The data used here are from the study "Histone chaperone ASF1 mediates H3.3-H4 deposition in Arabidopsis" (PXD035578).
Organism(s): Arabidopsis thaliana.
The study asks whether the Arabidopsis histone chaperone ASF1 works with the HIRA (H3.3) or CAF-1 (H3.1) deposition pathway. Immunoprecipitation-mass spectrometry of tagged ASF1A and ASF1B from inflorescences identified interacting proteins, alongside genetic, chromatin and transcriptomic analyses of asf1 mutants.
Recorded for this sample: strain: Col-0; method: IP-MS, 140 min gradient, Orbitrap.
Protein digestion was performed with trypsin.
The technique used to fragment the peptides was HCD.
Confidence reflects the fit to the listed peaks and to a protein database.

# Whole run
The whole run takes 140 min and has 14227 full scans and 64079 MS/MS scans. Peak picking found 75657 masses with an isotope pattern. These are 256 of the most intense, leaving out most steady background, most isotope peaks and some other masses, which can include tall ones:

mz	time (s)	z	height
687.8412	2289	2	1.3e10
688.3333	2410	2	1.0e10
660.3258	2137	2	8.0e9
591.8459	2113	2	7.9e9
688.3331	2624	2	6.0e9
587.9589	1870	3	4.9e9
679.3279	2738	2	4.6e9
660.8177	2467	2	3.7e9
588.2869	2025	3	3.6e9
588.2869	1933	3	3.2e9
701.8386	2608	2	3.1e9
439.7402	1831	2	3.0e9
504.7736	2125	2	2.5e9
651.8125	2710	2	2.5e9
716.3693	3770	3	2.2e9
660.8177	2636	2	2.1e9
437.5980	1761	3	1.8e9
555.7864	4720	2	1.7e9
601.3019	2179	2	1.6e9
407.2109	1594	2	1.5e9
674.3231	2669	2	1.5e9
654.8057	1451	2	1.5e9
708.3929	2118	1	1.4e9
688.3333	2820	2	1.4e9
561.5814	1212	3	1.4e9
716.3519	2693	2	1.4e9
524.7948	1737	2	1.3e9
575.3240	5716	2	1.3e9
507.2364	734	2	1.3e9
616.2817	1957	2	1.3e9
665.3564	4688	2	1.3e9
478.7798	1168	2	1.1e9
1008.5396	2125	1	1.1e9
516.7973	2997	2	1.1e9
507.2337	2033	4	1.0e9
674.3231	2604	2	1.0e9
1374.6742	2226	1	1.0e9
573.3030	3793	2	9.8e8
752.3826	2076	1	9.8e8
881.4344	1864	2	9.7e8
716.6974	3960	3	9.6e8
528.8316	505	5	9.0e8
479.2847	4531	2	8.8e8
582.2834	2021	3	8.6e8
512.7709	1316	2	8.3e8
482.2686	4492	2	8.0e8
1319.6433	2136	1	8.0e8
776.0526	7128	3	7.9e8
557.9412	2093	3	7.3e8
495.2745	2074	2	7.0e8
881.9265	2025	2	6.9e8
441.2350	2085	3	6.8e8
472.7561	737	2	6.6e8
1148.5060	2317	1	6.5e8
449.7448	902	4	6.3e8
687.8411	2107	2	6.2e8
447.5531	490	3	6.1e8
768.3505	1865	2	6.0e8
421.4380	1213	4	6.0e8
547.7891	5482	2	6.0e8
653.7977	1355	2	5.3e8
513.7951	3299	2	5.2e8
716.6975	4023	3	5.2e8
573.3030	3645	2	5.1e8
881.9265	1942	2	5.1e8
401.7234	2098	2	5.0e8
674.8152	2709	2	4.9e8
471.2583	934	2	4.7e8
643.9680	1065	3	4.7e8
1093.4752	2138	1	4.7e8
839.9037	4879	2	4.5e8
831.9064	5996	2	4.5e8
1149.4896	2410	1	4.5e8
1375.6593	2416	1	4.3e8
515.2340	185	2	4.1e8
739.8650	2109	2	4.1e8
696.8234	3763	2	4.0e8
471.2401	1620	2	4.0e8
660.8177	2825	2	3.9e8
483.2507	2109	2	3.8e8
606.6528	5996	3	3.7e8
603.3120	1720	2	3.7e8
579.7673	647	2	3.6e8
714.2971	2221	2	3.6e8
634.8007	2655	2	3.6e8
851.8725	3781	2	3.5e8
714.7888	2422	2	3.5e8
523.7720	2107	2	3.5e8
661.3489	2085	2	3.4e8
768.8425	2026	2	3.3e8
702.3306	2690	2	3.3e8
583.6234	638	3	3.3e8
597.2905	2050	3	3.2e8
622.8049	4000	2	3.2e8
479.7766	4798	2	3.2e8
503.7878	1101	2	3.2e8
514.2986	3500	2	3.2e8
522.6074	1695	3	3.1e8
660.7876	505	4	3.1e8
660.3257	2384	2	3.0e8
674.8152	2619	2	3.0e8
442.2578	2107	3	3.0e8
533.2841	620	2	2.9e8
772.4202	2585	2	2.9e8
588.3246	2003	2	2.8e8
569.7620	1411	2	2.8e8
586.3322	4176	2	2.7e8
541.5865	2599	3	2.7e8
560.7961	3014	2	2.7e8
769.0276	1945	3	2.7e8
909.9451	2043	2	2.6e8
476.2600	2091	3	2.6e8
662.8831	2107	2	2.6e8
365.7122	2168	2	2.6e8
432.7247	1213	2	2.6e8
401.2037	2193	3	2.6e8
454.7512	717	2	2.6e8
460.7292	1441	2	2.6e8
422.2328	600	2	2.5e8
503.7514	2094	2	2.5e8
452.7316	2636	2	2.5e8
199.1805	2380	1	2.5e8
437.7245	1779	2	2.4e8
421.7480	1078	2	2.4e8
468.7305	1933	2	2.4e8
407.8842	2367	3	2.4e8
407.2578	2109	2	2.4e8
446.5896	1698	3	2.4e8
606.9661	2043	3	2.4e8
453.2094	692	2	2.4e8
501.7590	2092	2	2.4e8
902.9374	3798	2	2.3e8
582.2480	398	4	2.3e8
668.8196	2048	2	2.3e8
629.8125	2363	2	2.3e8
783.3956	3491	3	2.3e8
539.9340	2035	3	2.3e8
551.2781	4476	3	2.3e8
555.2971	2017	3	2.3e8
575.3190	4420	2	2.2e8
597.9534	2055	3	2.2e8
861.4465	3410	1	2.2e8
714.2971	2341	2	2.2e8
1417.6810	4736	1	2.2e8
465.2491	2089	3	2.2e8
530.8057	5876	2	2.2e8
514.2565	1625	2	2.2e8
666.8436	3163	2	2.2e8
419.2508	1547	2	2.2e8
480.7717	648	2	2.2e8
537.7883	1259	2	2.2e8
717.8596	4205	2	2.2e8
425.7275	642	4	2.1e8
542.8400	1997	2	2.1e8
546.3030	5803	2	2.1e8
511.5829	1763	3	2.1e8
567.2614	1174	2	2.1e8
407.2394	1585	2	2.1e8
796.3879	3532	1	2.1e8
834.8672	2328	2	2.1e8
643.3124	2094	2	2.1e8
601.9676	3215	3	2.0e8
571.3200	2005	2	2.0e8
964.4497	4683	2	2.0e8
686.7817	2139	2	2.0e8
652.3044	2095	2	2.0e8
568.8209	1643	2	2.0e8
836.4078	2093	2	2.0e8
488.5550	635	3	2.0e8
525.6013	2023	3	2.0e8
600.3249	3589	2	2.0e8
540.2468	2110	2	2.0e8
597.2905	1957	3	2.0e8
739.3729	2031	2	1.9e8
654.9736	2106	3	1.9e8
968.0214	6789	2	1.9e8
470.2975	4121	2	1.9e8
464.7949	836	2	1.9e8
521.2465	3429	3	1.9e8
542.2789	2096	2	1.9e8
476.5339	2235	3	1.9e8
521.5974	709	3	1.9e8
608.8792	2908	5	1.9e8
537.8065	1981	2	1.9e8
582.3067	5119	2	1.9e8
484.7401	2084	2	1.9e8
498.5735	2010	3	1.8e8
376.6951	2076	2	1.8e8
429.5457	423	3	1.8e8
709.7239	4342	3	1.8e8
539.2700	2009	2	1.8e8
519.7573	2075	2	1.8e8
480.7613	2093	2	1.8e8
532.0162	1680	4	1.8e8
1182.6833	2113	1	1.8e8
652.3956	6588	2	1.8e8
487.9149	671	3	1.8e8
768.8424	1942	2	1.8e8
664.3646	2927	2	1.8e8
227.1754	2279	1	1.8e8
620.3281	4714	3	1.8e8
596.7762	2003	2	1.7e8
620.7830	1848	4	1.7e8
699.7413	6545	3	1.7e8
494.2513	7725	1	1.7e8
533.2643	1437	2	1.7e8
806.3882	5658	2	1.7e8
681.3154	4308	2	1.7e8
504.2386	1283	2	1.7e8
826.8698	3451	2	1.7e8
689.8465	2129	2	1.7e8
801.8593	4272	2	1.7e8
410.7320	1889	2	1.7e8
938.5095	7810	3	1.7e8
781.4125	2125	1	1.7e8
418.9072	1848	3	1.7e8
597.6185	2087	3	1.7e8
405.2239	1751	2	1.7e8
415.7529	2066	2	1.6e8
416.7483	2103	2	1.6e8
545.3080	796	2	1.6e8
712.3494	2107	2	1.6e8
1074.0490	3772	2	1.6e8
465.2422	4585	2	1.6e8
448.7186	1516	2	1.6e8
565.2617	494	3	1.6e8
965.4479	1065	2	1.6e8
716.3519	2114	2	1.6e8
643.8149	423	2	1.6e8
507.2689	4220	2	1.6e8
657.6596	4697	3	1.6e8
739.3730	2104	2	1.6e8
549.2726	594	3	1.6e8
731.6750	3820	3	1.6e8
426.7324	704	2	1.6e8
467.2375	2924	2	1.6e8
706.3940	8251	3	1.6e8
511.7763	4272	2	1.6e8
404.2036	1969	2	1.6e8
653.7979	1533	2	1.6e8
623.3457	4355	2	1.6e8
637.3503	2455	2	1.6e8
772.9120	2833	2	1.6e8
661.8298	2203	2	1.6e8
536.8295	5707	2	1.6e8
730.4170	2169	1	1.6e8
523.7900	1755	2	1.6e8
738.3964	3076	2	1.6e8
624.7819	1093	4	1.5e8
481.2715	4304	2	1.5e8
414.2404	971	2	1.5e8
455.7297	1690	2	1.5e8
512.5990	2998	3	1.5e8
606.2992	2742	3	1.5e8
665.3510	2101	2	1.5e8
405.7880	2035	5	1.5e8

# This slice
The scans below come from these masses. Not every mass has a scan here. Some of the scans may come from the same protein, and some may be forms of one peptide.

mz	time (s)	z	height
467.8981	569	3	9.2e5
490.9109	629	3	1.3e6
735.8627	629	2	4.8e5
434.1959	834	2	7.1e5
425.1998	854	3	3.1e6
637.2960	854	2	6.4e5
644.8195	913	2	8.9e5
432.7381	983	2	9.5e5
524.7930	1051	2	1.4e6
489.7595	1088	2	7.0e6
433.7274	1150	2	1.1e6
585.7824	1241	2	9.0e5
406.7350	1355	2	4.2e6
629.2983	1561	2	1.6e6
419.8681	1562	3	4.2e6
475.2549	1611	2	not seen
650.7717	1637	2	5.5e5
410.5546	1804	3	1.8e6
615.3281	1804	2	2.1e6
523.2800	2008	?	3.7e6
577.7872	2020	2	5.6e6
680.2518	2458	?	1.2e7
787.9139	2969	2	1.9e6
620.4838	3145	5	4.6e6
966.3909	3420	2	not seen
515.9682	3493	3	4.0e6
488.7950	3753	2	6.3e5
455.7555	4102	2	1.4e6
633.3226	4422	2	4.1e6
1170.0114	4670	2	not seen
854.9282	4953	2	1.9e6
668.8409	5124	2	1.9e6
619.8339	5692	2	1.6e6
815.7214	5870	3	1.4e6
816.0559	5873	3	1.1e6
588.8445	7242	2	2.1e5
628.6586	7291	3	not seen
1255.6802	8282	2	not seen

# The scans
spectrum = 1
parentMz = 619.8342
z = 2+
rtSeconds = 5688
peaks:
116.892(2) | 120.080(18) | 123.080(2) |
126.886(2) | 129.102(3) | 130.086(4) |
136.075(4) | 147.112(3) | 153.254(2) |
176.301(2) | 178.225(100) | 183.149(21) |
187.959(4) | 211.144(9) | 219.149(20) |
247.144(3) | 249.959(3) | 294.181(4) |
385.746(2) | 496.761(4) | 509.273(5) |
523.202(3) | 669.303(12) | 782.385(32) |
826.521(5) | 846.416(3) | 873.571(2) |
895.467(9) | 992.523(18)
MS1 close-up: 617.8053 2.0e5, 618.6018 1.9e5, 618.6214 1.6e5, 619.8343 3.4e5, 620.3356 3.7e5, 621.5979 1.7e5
ID: FVPILC(+57.02)GSAFK
Match confidence: 99%
Labelled peaks: y7 782.385; internal PI-28 183.149; a2 219.149; y9 992.523; F immonium 120.080; y6 669.303; internal PI 211.144; y8 895.467; y5 509.273; y2 294.181; y9^2 496.761; y1-17 130.086; y1-18 129.102; y1 147.112; b2 247.144

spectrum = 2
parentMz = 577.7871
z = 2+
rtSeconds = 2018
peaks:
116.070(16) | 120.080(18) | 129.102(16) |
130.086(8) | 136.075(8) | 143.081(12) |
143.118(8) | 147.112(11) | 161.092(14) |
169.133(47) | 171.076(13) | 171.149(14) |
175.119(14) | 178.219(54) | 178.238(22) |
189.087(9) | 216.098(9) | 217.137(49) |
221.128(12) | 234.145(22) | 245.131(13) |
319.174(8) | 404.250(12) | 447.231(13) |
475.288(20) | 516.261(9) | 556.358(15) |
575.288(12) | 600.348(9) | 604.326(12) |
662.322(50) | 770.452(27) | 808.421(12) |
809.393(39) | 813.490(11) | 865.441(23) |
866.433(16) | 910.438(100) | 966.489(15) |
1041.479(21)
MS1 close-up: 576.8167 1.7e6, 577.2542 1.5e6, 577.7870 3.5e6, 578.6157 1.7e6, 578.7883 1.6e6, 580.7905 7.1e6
ID: IMTFSQQGSR
Match confidence: 99%
Labelled peaks: y8 910.438; y6 662.322; a2 217.137; y7 809.393; y9 1041.479; F immonium 120.080; y1 175.119; y4 447.231; b2 245.131; y5 575.288; internal SQ 216.098; y3 319.174

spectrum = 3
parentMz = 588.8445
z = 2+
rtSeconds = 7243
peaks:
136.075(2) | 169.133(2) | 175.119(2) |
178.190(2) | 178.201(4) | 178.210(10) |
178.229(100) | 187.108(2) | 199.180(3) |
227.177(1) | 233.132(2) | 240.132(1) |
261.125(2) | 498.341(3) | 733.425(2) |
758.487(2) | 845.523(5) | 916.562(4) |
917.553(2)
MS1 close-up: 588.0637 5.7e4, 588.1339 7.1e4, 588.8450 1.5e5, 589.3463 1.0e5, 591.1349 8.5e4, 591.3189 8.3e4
ID: M(+15.99)LASFLPLLR
Match confidence: 90%
Labelled peaks: y7 845.523; y8 916.562; y4 498.341; y6 758.487; a2 233.132; y1 175.119; b2 261.125

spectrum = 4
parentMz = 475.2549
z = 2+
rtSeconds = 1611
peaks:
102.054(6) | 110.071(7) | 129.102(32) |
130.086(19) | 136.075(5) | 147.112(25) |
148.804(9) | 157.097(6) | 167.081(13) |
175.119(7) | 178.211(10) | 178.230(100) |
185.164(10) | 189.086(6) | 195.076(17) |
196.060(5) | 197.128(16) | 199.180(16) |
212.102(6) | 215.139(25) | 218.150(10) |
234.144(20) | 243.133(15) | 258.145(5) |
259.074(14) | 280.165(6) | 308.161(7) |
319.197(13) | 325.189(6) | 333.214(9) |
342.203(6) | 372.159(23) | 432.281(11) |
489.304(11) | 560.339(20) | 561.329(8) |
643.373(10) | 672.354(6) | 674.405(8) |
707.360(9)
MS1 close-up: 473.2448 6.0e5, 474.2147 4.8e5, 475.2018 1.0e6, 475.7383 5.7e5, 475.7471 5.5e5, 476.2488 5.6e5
ID: ELM(+15.99)AGLTAK
Match confidence: 99%
Labelled peaks: y1-18 129.102; a2 215.139; y1 147.112; b3-18 372.159; y6 560.339; y1-17 130.086; b2 243.133; y3 319.197; y5 489.304; y4 432.281; y7-64 643.373; y2 218.150; a1 102.054

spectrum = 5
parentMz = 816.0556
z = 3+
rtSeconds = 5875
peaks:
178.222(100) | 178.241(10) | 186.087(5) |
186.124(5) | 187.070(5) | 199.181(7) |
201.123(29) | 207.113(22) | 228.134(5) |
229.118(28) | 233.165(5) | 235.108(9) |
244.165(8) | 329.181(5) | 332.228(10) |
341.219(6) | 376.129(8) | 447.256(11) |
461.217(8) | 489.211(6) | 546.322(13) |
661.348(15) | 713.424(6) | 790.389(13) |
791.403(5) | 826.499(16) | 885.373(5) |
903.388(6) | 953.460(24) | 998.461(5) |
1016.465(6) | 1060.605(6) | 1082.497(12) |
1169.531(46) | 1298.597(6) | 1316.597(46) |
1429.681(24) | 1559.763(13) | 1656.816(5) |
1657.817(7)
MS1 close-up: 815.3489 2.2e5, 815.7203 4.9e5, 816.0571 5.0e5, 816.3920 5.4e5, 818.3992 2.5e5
ID: VEEGLC(+57.02)TGGIIFSEYEDVDGKK selected as M+1
Match confidence: 99%
Labelled peaks: y11 1316.597; y10 1169.531; a2 201.123; b2 229.118; y12 1429.681; y8 953.460; internal FS-28 207.113; y6 661.348; y5 546.322; y7 790.389; y9 1082.497; y4 447.256; y3 332.228; internal FS 235.108; internal C(+57.02)TGG 376.129; y15 isotope 1657.817; internal GGII 341.219; b9 903.388; b10 1016.465; y11-18 1298.597; internal TGGI 329.181; y15 1656.816; internal EG 187.070; internal GK 186.124; b9-18 885.373; b10-18 998.461; internal GGI 228.134

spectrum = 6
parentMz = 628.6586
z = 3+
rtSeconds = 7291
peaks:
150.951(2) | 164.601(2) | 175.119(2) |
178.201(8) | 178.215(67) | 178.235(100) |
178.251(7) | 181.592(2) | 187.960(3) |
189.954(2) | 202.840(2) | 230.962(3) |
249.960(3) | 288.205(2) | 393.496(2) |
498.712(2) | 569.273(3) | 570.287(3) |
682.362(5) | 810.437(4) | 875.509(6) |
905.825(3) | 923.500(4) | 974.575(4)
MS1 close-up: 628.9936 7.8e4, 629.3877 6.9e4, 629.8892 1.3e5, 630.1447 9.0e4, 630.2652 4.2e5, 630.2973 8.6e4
ID: DQQSFLELLQLGEAHR
Match confidence: 90%
Labelled peaks: y6 682.362; y7 810.437; y8 923.500; y5 569.273; y1 175.119

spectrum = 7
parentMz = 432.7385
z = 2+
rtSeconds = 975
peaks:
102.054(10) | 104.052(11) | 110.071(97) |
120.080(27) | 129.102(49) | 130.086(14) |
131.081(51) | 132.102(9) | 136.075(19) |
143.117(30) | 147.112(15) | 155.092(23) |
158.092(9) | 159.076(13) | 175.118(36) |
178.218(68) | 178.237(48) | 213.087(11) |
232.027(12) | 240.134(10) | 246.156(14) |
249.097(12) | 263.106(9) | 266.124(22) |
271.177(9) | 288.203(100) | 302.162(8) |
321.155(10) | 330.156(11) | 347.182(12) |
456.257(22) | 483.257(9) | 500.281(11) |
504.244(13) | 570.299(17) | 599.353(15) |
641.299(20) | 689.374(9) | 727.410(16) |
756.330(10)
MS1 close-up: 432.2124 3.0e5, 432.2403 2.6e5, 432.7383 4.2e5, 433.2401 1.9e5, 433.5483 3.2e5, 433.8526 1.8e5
ID: HQVPDLR
Match confidence: 99%
Labelled peaks: y2 288.203; H immonium 110.071; y1 175.118; b2 266.124; y6 727.410; y5 599.353; b3-18 347.182; b2-17 249.097; y4 500.281; y4-17 483.257; y2-17 271.177; y1-17 158.092

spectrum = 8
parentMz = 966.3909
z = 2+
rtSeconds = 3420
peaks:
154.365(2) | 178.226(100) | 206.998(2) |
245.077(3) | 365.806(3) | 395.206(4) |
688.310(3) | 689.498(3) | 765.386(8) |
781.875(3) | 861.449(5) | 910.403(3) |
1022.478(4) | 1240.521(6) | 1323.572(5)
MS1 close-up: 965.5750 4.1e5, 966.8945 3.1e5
ID: EDASAAM(+15.99)DNMDGAELYGR
Match confidence: 60%
Labelled peaks: y7 765.386; y11 1240.521; y12-64 1323.572; y3 395.206; b2 245.077

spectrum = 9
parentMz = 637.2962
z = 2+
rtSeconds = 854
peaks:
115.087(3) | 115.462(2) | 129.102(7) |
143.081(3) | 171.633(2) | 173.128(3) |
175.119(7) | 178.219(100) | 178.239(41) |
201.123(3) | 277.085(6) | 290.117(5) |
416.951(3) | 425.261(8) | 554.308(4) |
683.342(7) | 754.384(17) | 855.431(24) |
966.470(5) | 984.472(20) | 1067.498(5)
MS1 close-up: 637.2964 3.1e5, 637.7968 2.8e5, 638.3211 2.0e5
ID: AAM(+15.99)ETAEELHR
Match confidence: 99%
Labelled peaks: y7 855.431; y8 984.472; y6 754.384; y3 425.261; y1 175.119; y5 683.342; b3 290.117; y8-18 966.470; y4 554.308; b2 143.081; a2 115.087

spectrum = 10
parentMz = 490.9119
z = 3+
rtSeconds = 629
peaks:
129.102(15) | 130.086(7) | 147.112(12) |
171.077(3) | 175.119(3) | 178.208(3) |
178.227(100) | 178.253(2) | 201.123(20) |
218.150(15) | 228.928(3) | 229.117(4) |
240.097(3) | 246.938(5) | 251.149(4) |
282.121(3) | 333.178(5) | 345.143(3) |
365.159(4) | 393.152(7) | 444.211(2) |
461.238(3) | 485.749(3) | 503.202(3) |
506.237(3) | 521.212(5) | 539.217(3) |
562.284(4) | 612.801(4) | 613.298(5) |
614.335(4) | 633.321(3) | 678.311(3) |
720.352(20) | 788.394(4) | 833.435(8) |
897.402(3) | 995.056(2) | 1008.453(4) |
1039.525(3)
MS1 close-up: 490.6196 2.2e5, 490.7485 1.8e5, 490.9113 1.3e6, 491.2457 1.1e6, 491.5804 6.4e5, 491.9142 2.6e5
ID: VEQGSHISATQDAK
Match confidence: 99%
Labelled peaks: a2 201.123; y7 720.352; y2 218.150; y1-18 129.102; y1 147.112; y8 833.435; y1-17 130.086; y3 333.178; y12-17^2 613.298; y5 562.284; b2 229.117; y12-18^2 612.801; y4 461.238; internal GSH 282.121; y9^2 485.749; y10-18 1039.525; internal TQD 345.143; y6 633.321; y4-17 444.211

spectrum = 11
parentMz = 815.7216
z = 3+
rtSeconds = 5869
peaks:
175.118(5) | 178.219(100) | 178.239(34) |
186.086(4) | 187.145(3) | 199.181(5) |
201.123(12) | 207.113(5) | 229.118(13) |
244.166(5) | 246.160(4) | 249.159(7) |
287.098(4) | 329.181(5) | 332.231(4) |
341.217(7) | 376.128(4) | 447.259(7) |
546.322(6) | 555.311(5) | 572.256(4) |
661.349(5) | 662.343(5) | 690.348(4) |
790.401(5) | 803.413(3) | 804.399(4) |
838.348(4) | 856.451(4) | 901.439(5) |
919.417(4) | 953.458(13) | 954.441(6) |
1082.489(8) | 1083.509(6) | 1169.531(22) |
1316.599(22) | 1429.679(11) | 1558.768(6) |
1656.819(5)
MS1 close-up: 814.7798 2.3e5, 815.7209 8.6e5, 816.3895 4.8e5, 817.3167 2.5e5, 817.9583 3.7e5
ID: VEEGLC(+57.02)TGGIIFSEYEDVDGKK
Match confidence: 99%
Labelled peaks: y10 1169.531; y11 1316.599; y8 953.458; b2 229.118; a2 201.123; y12 1429.679; y9 1082.489; internal GGII 341.217; y4 447.259; y5 546.322; internal TGGI 329.181; y6 661.349; y7 790.401; y15 1656.819; internal C(+57.02)TGG 376.128; y3 332.231

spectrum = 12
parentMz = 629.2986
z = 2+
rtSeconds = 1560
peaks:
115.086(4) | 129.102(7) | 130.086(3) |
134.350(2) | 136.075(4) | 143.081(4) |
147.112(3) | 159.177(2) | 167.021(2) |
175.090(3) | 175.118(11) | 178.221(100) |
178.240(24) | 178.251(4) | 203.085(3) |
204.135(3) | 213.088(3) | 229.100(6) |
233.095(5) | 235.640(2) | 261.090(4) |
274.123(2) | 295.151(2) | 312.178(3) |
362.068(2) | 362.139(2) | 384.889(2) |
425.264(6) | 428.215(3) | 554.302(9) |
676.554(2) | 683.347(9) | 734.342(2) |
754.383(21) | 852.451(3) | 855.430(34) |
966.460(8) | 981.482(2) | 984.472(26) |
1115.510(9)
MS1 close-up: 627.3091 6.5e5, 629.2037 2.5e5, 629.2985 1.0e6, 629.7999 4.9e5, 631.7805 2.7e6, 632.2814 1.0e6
Compared with scan 9, this peptide measures about 16.00 Da lighter. Recurring here: scan 9's b2, y1, y3, y4, y5, y6, y7 and y8. Shifted by that mass: that scan's b3 to 274.123.
ID: AAMETAEELHR
Match confidence: 99%
Labelled peaks: y7 855.430; y8 984.472; y6 754.383; y1 175.118; y9 1115.510; y5 683.347; y4 554.302; y8-18 966.460; y3 425.264; internal ME-28 233.095; b2 143.081; internal ME 261.090; a2 115.086; internal AM 203.085; y2 312.178; internal AM-28 175.090; y7^2 428.215; b3 274.123; y2-17 295.151; internal MET 362.139

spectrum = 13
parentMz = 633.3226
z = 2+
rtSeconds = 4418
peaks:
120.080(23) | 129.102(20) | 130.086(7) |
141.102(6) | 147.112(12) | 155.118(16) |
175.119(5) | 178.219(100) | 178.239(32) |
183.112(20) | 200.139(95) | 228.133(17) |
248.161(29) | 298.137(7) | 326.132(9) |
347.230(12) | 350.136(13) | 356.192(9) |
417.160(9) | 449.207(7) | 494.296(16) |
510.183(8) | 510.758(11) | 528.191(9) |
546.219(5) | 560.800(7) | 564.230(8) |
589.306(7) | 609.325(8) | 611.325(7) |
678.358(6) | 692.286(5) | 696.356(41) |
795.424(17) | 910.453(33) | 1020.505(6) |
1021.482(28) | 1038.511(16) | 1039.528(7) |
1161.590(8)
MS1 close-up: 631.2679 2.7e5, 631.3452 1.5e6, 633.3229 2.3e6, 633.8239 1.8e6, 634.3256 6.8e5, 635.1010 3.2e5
ID: NLQDVSDFVTK
Match confidence: 99%
Labelled peaks: a2 200.139; y6 696.356; y8 910.453; y2 248.161; y9-17 1021.482; F immonium 120.080; y1-18 129.102; y7 795.424; b2 228.133; y4 494.296; y9 1038.511; internal SDF 350.136; y3 347.230; y1 147.112; y9-18^2 510.758; b3 356.192; internal DVSD 417.160; y5 609.325; y1-17 130.086; y9-18 1020.505

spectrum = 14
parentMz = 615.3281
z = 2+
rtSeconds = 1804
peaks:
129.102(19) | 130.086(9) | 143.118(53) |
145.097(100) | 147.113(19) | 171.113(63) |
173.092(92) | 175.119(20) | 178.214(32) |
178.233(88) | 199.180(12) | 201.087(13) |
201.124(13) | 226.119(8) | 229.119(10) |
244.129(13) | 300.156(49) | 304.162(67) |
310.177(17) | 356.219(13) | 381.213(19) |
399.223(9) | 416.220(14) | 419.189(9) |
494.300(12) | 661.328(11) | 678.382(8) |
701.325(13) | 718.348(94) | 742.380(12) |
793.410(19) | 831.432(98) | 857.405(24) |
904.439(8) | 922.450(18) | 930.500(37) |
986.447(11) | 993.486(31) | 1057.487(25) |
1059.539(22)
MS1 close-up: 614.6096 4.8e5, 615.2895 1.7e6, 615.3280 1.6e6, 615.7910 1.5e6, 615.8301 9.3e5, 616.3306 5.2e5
ID: GLEVLGNKDER
Match confidence: 99%
Labelled peaks: y7 831.432; y6 718.348; y2 304.162; b2 171.113; a2 143.118; b3 300.156; y8 930.500; y9 1059.539; y1 175.119; b4-18 381.213; y7^2 416.220; internal EV-28 201.124; y6-17 701.325; b5-18 494.300; y5 661.328; internal EV 229.119; b4 399.223; y3 419.189
Probable co-eluting peptide: TAAEDTM(+15.99)LAYK, charge 2, m/z 615.29; its peaks: y1 147.113; b2 173.092; b3 244.129; y2 310.177; y6 742.380; y7 857.405; y8 986.447; y9 1057.487

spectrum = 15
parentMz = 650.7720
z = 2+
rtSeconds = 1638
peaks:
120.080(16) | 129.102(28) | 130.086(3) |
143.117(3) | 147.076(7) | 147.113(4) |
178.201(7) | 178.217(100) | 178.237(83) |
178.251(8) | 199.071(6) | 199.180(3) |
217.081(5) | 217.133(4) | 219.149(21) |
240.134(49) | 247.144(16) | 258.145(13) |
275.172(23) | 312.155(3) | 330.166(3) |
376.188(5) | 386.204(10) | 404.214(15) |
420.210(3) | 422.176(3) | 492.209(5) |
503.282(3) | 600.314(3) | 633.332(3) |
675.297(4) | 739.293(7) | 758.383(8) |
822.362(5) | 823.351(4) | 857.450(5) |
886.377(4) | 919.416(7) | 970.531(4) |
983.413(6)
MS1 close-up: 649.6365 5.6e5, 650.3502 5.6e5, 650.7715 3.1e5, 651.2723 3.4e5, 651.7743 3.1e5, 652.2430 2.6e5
ID: ESTPFGM(+15.99)DSGEK
Match confidence: 90%
Labelled peaks: y1-18 129.102; F immonium 120.080; y2-18 258.145; y9-64 919.416; y7 739.293; y9 983.413; b2-18 199.071; y9^2 492.209; y8-64 822.362; b2 217.081; y1 147.113; y7-64 675.297; y4 420.210; y1-17 130.086

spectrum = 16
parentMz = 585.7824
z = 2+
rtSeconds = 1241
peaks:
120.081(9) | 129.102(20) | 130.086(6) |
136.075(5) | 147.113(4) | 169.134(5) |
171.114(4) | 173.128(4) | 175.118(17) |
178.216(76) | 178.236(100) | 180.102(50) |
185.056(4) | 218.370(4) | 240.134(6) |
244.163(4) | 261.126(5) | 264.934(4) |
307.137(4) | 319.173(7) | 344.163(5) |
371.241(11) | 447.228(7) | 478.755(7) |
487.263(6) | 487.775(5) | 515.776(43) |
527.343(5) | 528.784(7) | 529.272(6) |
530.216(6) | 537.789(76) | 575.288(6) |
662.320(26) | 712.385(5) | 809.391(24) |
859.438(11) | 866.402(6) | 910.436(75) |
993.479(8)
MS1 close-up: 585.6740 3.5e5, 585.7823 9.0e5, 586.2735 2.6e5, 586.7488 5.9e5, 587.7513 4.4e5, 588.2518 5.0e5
Relative to scan 2, the neutral mass is about 15.99 Da heavier. Recurring here: that scan's y1, y3, y4, y5, y6, y7 and y8. Shifted by that mass: scan 2's b2 to 261.126.
ID: IM(+15.99)TFSQQGSR
Match confidence: 99%
Labelled peaks: y8 910.436; y6 662.320; y7 809.391; y1 175.118; F immonium 120.081; y9-64 993.479; y4 447.228; y3 319.173; y5 575.288; b2 261.126; b3-18 344.163

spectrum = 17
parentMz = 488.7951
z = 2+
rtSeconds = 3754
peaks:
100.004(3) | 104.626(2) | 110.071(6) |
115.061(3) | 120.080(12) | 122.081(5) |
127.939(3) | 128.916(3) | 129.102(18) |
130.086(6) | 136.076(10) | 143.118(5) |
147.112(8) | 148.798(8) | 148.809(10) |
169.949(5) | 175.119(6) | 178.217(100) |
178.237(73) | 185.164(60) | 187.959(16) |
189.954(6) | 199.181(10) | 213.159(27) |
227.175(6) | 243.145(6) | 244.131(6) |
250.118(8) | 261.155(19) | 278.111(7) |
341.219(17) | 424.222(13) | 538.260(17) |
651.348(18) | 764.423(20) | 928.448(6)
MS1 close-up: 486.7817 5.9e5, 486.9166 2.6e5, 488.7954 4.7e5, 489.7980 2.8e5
ID: LVLLNYNK
Match confidence: 99%
Labelled peaks: a2 185.164; b2 213.159; y6 764.423; y2 261.155; y1-18 129.102; y5 651.348; internal LLN 341.219; y4 538.260; y3 424.222; Y immonium 136.076; y1 147.112; y1-17 130.086; y2-18 243.145; y2-17 244.131

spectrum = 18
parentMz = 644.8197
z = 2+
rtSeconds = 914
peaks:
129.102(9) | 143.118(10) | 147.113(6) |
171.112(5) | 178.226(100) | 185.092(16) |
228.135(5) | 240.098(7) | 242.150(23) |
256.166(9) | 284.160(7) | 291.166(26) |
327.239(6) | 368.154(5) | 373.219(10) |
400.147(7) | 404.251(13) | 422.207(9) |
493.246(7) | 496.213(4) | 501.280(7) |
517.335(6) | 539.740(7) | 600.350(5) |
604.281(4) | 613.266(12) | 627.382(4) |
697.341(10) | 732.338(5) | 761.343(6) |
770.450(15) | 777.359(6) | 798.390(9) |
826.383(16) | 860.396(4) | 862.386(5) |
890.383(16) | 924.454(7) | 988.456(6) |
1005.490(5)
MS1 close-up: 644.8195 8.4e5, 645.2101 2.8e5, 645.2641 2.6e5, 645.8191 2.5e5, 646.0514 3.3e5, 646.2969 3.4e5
ID: (+42.01)-AAVQQQQAM(+15.99)QK
Match confidence: 99%
Labelled peaks: b2 185.092; a3 256.166; y1-18 129.102; y3 422.207; b3 284.160; y4 493.246; y1 147.113; y8-17 988.456; y6-17 732.338; y5-17 604.281; y7-17 860.396

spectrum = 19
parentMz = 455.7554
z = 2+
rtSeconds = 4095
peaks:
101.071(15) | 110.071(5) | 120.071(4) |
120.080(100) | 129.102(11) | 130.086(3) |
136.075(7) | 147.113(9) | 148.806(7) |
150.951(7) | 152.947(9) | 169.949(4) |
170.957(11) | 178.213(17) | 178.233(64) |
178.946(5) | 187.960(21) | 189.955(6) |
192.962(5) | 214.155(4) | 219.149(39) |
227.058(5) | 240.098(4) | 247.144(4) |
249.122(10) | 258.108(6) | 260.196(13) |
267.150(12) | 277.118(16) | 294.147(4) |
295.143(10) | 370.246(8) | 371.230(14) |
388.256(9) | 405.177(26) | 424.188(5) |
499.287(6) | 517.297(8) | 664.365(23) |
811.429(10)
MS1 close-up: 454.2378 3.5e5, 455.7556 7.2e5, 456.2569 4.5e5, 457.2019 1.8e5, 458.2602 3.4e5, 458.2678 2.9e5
ID: VFFEQLK
Match confidence: 99%
Labelled peaks: F immonium 120.080; a2 219.149; internal FEQ 405.177; y5 664.365; internal FE 277.118; Q immonium 101.071; y3-17 371.230; y2 260.196; internal FF-28 267.150; y1-18 129.102; internal FF 295.143; internal FE-28 249.122; y6 811.429; y1 147.113; y3 388.256; y3-18 370.246; y4 517.297; y4-18 499.287; internal EQ 258.108; internal FFE 424.188; internal EQ-18 240.098; b2 247.144; y1-17 130.086

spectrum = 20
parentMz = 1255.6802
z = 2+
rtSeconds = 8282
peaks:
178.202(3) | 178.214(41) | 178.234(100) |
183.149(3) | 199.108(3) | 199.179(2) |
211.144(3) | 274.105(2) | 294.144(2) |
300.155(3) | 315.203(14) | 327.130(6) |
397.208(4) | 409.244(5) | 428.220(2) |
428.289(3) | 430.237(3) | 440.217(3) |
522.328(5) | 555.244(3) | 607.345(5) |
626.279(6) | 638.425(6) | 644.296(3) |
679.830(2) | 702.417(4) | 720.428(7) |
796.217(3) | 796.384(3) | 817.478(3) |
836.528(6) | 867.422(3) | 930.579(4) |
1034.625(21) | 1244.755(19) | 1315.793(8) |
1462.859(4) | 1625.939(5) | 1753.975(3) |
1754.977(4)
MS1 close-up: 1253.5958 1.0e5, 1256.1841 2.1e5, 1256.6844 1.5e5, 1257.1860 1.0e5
ID: EGSAIDALGAYFAPIPTPTPIIPAK
Match confidence: 99%
Labelled peaks: y10 1034.625; y12 1244.755; y3 315.203; y13 1315.793; y8 836.528; y6 638.425; b4-18 327.130; b7-18 626.279; internal PTPII 522.328; internal PIPTPT 607.345; internal PIPT 409.244; y15 1625.939; y14 1462.859; internal PTPT 397.208; y17 isotope 1754.977; b9-18 796.384; b6-18 555.244; b7 644.296; internal AID 300.155; b10-18 867.422; y4 428.289; y17 1753.975; b5-18 440.217; b3 274.105

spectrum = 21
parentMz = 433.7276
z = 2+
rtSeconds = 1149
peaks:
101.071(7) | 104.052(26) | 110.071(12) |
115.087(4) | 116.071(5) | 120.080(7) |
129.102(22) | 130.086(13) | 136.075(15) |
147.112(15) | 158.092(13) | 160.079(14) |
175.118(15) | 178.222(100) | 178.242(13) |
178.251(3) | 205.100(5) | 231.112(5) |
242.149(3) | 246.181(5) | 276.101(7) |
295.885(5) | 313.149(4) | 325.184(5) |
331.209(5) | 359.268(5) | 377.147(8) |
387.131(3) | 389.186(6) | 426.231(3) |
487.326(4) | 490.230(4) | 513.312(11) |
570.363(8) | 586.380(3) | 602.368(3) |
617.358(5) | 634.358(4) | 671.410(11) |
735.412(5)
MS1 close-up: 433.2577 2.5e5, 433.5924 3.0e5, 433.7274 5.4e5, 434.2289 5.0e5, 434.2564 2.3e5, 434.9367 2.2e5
ID: MTM(+15.99)QLVK
Match confidence: 99%
Labelled peaks: M immonium 104.052; y1-18 129.102; y1 147.112; y1-17 130.086; y6-64 671.410; y5-64 570.363; Q immonium 101.071; a2 205.100; y3 359.268; y6 735.412; y2 246.181; y5 634.358; y4 487.326

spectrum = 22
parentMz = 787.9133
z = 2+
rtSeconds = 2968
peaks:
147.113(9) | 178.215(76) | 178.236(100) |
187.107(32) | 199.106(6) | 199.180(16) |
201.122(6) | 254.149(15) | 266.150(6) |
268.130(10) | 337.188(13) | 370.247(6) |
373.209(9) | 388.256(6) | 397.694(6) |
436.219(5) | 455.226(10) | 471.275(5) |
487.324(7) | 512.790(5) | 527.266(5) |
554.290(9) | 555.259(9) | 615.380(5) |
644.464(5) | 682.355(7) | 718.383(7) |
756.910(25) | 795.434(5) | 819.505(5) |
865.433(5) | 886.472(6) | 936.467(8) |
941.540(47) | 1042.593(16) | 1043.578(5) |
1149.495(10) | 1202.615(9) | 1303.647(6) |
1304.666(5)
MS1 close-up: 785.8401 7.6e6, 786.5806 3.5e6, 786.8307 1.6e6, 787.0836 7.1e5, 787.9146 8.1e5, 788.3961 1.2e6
ID: ASLTC(+57.02)TPTQQVQIK
Match confidence: 99%
Labelled peaks: y8 941.540; y9 1042.593; b3-18 254.149; internal PTQQ 455.226; b4 373.209; internal PTQQV 554.290; y10 1202.615; y1 147.113; internal PTQQVQ 682.355; y4 487.324; y3-18 370.247; y3 388.256; y5 615.380; y8^2 471.275; y9-18^2 512.790

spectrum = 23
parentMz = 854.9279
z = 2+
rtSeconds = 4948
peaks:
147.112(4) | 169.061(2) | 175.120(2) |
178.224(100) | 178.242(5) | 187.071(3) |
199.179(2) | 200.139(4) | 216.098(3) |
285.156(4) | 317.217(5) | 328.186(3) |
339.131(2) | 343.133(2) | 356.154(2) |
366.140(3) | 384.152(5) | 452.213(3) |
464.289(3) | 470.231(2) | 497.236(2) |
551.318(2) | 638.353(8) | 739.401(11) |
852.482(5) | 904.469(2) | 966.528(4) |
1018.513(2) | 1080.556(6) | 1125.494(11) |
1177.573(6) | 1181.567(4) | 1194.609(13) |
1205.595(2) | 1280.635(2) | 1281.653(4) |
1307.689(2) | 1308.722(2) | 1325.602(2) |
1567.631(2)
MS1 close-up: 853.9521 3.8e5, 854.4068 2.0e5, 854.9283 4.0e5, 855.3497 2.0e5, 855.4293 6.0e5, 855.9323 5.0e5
ID: EGTNINNNITSSFGLK
Match confidence: 99%
Labelled peaks: y11 1194.609; y7 739.401; y6 638.353; y11-17 1177.573; y10 1080.556; y8 852.482; b4-18 384.152; y3 317.217; y1 147.112; y9 966.528; y4 464.289; b2 187.071; y5 551.318; y12 1307.689; b5-18 497.236; internal NNN 343.133; b2-18 169.061

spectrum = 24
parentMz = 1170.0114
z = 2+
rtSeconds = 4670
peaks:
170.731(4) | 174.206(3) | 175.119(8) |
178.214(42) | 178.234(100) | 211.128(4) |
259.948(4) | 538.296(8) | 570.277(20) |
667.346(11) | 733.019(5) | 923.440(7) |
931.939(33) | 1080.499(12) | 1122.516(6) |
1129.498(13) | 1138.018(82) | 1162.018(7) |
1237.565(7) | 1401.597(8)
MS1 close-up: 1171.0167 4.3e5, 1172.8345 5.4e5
ID: no peptide assigned

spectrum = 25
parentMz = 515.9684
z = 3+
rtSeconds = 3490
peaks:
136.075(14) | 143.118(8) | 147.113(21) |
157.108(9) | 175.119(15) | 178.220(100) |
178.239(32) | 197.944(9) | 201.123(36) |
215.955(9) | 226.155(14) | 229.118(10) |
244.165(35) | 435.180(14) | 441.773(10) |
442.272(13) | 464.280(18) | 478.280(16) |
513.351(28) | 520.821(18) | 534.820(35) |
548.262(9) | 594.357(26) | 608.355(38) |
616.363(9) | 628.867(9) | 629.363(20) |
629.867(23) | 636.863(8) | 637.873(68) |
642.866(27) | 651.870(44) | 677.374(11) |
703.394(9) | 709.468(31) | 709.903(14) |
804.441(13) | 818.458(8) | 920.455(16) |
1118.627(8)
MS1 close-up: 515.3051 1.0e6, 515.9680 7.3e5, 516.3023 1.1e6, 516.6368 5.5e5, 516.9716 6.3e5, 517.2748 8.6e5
ID: RPFTRPSILFSPK
Match confidence: 90%
Labelled peaks: y11-18^2 637.873; b11^2 651.870; b10^2 608.355; y2 244.165; b9^2 534.820; b11-18^2 642.866; y1 147.113; b8^2 478.280; y2-18 226.155

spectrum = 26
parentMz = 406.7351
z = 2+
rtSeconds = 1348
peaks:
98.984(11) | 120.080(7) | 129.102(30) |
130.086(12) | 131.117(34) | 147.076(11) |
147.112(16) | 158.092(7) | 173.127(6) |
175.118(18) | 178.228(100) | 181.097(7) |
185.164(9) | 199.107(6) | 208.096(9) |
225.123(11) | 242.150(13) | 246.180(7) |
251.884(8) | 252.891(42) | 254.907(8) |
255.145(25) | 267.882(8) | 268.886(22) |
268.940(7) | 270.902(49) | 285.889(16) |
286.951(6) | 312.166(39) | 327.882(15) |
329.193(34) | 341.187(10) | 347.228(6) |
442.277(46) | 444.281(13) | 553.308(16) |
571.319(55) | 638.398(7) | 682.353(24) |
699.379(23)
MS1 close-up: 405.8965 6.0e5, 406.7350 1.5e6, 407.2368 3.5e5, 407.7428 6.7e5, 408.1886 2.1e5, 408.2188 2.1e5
ID: LQEIGPR
Match confidence: 99%
Labelled peaks: y5 571.319; y4 442.277; y3-17 312.166; y3 329.193; y2-17 255.145; y6-17 682.353; y6 699.379; y1 175.118; y5-18 553.308; b2 242.150; b2-17 225.123; y6-18^2 341.187; y1-17 158.092

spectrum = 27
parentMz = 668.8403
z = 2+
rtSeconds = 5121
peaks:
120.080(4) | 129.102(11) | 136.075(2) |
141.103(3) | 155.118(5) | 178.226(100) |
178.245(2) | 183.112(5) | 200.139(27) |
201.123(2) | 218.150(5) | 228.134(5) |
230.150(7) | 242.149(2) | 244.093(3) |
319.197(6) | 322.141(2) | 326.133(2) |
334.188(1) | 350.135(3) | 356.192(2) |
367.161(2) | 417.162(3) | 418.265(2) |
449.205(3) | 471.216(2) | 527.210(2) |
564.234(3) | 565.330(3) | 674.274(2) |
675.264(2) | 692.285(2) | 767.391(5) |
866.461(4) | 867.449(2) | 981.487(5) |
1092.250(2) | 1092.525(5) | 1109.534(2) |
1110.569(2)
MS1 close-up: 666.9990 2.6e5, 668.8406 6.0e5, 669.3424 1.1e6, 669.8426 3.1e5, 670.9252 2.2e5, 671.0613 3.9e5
Compared with scan 13, the neutral mass is about 71.04 Da heavier. Shared peaks include scan 13's b2 and b3. Moved by the same mass: that scan's y1 to 218.150 (y2 here), y2 to 319.197 (y3 here), y3 to 418.265 (y4 here), y4 to 565.330 (y5 here), y6 to 767.391 (y7 here).
ID: NLQDVSDFVTKA
Match confidence: 99%
Labelled peaks: a2 200.139; y3 319.197; y7 767.391; y2 218.150; y9 981.487; y10-17 1092.525; b2 228.134; F immonium 120.080; y8 866.461; internal SDF 350.135; y5 565.330; internal VSDF 449.205; internal DVSD 417.162; b3 356.192; y4 418.265; y2-17 201.123; b4 471.216

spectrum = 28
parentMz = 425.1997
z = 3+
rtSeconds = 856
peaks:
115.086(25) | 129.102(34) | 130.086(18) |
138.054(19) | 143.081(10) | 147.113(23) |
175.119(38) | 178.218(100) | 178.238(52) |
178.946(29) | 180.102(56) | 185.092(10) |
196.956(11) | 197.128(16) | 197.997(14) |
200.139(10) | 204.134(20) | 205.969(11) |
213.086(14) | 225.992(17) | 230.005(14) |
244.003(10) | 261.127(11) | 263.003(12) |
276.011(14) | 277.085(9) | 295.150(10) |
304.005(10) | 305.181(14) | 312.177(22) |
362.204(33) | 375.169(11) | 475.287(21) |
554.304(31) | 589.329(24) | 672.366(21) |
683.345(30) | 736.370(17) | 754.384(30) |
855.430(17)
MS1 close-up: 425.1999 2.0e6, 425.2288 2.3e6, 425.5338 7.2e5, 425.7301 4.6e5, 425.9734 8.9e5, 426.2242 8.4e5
Same neutral mass as scan 9, in a different charge state and at about the same time. Shared peaks include scan 9's b2, y1, y4, y5, y6 and y7.
ID: AAM(+15.99)ETAEELHR
Match confidence: 99%
Labelled peaks: y1 175.119; y4 554.304; y6 754.384; y5 683.345; a2 115.086; y2 312.177; y6-18 736.370; y7 855.430; b2 143.081; y2-17 295.150
Probable co-eluting peptide: LM(+15.99)NLGTGK, charge 2, m/z 425.23; its peaks: y1 147.113; y2 204.134; b2 261.127; y3 305.181; y4 362.204; b3 375.169; y5 475.287; y6 589.329

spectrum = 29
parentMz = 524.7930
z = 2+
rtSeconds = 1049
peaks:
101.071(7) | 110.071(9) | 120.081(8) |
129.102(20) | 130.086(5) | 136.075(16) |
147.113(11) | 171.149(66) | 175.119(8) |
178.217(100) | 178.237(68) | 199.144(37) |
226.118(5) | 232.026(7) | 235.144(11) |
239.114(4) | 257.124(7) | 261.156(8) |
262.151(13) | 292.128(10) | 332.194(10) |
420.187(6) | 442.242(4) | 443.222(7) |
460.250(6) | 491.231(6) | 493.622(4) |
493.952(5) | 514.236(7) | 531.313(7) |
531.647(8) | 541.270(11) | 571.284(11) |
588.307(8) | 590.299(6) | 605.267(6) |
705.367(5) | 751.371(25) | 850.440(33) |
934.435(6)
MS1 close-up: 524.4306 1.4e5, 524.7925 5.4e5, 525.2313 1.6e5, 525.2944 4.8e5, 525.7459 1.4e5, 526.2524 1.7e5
ID: VVVYQQANK
Match confidence: 99%
Labelled peaks: a2 171.149; b2 199.144; y7 850.440; y6 751.371; y1-18 129.102; Y immonium 136.075; y1 147.113; y5-17 571.284; y3 332.194; internal YQ 292.128; y5 588.307; y2 261.156; Q immonium 101.071; internal QQ 257.124; y4-17 443.222; y4 460.250; internal YQQ 420.187; y1-17 130.086; y4-18 442.242

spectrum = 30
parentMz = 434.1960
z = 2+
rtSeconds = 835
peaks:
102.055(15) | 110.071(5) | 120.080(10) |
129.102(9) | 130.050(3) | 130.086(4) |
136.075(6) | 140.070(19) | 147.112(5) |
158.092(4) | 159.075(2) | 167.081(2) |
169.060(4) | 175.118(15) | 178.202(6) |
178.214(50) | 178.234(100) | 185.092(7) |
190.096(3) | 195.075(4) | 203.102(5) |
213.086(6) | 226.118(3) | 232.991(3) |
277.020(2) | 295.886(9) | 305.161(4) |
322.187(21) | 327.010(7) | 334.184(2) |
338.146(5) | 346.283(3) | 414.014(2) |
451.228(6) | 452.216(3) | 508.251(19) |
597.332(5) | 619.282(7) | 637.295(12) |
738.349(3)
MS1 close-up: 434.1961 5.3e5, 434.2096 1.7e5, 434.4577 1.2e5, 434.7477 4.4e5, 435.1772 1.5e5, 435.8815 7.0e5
ID: ETEGEFR
Match confidence: 99%
Labelled peaks: y2 322.187; y4 508.251; a1 102.055; y1 175.118; y5 637.295; F immonium 120.080; y5-18 619.282; y3 451.228; b2-18 213.086; a2 203.102; y2-17 305.161; y1-17 158.092; y6 738.349

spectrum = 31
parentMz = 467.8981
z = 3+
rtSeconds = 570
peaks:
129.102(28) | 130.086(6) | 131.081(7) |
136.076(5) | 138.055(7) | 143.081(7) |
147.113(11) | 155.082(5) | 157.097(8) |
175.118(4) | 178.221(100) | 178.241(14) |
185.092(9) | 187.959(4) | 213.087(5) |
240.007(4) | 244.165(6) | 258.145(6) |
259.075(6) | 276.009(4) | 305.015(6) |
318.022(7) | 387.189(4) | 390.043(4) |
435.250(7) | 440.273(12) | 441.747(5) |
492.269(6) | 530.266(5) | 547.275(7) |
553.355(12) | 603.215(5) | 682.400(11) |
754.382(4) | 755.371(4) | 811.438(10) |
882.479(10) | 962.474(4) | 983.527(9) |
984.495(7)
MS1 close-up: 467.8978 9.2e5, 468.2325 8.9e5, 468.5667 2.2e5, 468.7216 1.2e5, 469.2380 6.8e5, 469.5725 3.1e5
Compared with scan 9, the neutral mass is about 128.09 Da heavier. The peaks in common include scan 9's b2. Moved by the same mass: that scan's y3 to 553.355 (y4 here), y4 to 682.400 (y5 here), y5 to 811.438 (y6 here), y6 to 882.479 (y7 here), y7 to 983.527 (y8 here).
ID: AAM(+15.99)ETAEELHRK
Match confidence: 99%
Labelled peaks: y1-18 129.102; y3 440.273; y4 553.355; y1 147.113; y5 682.400; y6 811.438; y7 882.479; y8 983.527; b2 143.081; y1-17 130.086; y8^2 492.269; y7^2 441.747

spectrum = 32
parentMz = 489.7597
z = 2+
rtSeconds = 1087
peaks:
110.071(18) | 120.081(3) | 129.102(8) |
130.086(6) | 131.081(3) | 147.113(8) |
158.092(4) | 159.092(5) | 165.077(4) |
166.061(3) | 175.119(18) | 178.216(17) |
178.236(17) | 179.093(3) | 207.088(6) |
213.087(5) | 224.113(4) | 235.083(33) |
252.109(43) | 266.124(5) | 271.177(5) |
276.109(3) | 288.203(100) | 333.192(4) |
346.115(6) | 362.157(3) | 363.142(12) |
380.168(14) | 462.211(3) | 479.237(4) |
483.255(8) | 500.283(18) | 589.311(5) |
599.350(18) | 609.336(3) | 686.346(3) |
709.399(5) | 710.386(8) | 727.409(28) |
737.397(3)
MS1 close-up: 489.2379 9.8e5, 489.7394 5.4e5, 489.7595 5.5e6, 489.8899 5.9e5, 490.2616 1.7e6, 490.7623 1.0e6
Relative to scan 7, this peptide measures about 114.04 Da heavier. Recurring here: that scan's y1, y2, y4, y5 and y6. Moved by the same mass: scan 7's b2 to 380.168 (b3 here).
ID: NHQVPDLR
Match confidence: 99%
Labelled peaks: y2 288.203; b2 252.109; b2-17 235.083; y6 727.409; y1 175.119; H immonium 110.071; y4 500.283; y5 599.350; b3 380.168; b3-17 363.142; y4-17 483.255; y6-17 710.386; y2-17 271.177; internal PD 213.087; internal HQ 266.124; y6-18 709.399; a2 224.113; y1-17 158.092; b4 479.237; b3-18 362.157; b4-17 462.211

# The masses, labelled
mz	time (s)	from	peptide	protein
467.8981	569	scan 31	AAM(+15.99)ETAEELHRK	hypothetical protein (A0A178WKP3)
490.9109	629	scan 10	VEQGSHISATQDAK	TOP1B
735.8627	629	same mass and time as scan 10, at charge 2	VEQGSHISATQDAK	TOP1B
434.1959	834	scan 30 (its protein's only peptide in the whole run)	ETEGEFR	hypothetical protein (A0A178UX01) (rests on one peptide)
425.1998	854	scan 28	AAM(+15.99)ETAEELHR	hypothetical protein (A0A178WKP3)
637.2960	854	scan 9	AAM(+15.99)ETAEELHR	hypothetical protein (A0A178WKP3)
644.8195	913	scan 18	(+42.01)-AAVQQQQAM(+15.99)QK	hypothetical protein (A0A178WKP3)
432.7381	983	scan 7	HQVPDLR	PPAN
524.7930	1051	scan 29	VVVYQQANK	TOP1B
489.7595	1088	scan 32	NHQVPDLR	PPAN
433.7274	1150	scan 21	MTM(+15.99)QLVK	PPAN
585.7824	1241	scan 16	IM(+15.99)TFSQQGSR	AHL3 (or a close relative)
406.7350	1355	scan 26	LQEIGPR	PPAN
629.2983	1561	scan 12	AAMETAEELHR	hypothetical protein (A0A178WKP3)
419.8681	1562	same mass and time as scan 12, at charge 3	AAMETAEELHR	hypothetical protein (A0A178WKP3)
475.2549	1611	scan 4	ELM(+15.99)AGLTAK	TOP1B
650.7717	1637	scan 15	ESTPFGM(+15.99)DSGEK	JAL23
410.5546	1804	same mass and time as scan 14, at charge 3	GLEVLGNKDER	At3g06530
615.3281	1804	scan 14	GLEVLGNKDER	At3g06530
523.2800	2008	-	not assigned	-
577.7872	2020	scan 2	IMTFSQQGSR	AHL3 (or a close relative)
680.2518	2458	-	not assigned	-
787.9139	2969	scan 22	ASLTC(+57.02)TPTQQVQIK	Mediator of RNA polymerase II transcription subunit-like protein, putative (DUF1216) (Q9MBG7)
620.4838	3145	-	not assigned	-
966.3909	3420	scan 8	EDASAAM(+15.99)DNMDGAELYGR (uncertain)	hypothetical protein (A0A178WKP3), if the peptide is right
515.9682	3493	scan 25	RPFTRPSILFSPK	At3g06530
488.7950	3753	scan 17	LVLLNYNK	PPAN
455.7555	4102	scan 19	VFFEQLK	Mediator of RNA polymerase II transcription subunit-like protein, putative (DUF1216) (Q9MBG7)
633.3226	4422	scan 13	NLQDVSDFVTK	PPAN
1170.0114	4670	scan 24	not assigned	-
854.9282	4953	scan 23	EGTNINNNITSSFGLK	AHL3
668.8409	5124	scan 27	NLQDVSDFVTKA	PPAN
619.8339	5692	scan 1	FVPILC(+57.02)GSAFK	CPEFG
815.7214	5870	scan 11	VEEGLC(+57.02)TGGIIFSEYEDVDGKK	a variant or close relative of PPAN
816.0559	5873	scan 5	VEEGLC(+57.02)TGGIIFSEYEDVDGKK selected as M+1	a variant or close relative of PPAN
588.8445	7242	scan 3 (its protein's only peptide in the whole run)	M(+15.99)LASFLPLLR	RDM4 (rests on one peptide)
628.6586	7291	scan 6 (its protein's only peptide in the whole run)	DQQSFLELLQLGEAHR	KINUA (rests on one peptide)
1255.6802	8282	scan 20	EGSAIDALGAYFAPIPTPTPIIPAK	JAL23

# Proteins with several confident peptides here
- Scans 2, 16 and 23: 2 peptides of AT-hook motif nuclear-localized protein 3 (AHL3, Q9SB31). These scans cover residues 5-20 and 183-192 of its 404 residues. 1 of the peptides could also come from a close relative.
- Scans 4, 10 and 29: 3 peptides of DNA topoisomerase 1 beta (TOP1B, Q9FJ79). These scans cover residues 266-279, 723-731 and 759-767 of its 917 residues.
- Scans 5, 7, 11, 13, 17, 21, 26, 27 and 32: 8 peptides of Peter Pan-like protein (PPAN, Q9ASU7) or of its close relatives.
- Scans 9, 12, 18, 28 and 31: 3 peptides of hypothetical protein (At1g13690, A0A178WKP3). These scans cover residues 2-12 and 132-143 of its 177 residues. Scan 8 may belong here too.
- Scans 14 and 25: 2 peptides of Uncharacterized protein At3g06530 (At3g06530, Q9C8Z4). These scans cover residues 25-37 and 54-64 of its 2197 residues.
- Scans 15 and 20: 2 peptides of Jacalin-related lectin 23 (JAL23, O80948). These scans cover residues 289-313 and 413-424 of its 459 residues.
- Scans 19 and 22: 2 peptides of Mediator of RNA polymerase II transcription subunit-like protein, putative (DUF1216) (At3g28980, Q9MBG7). These scans cover residues 308-314 and 389-402 of its 445 residues.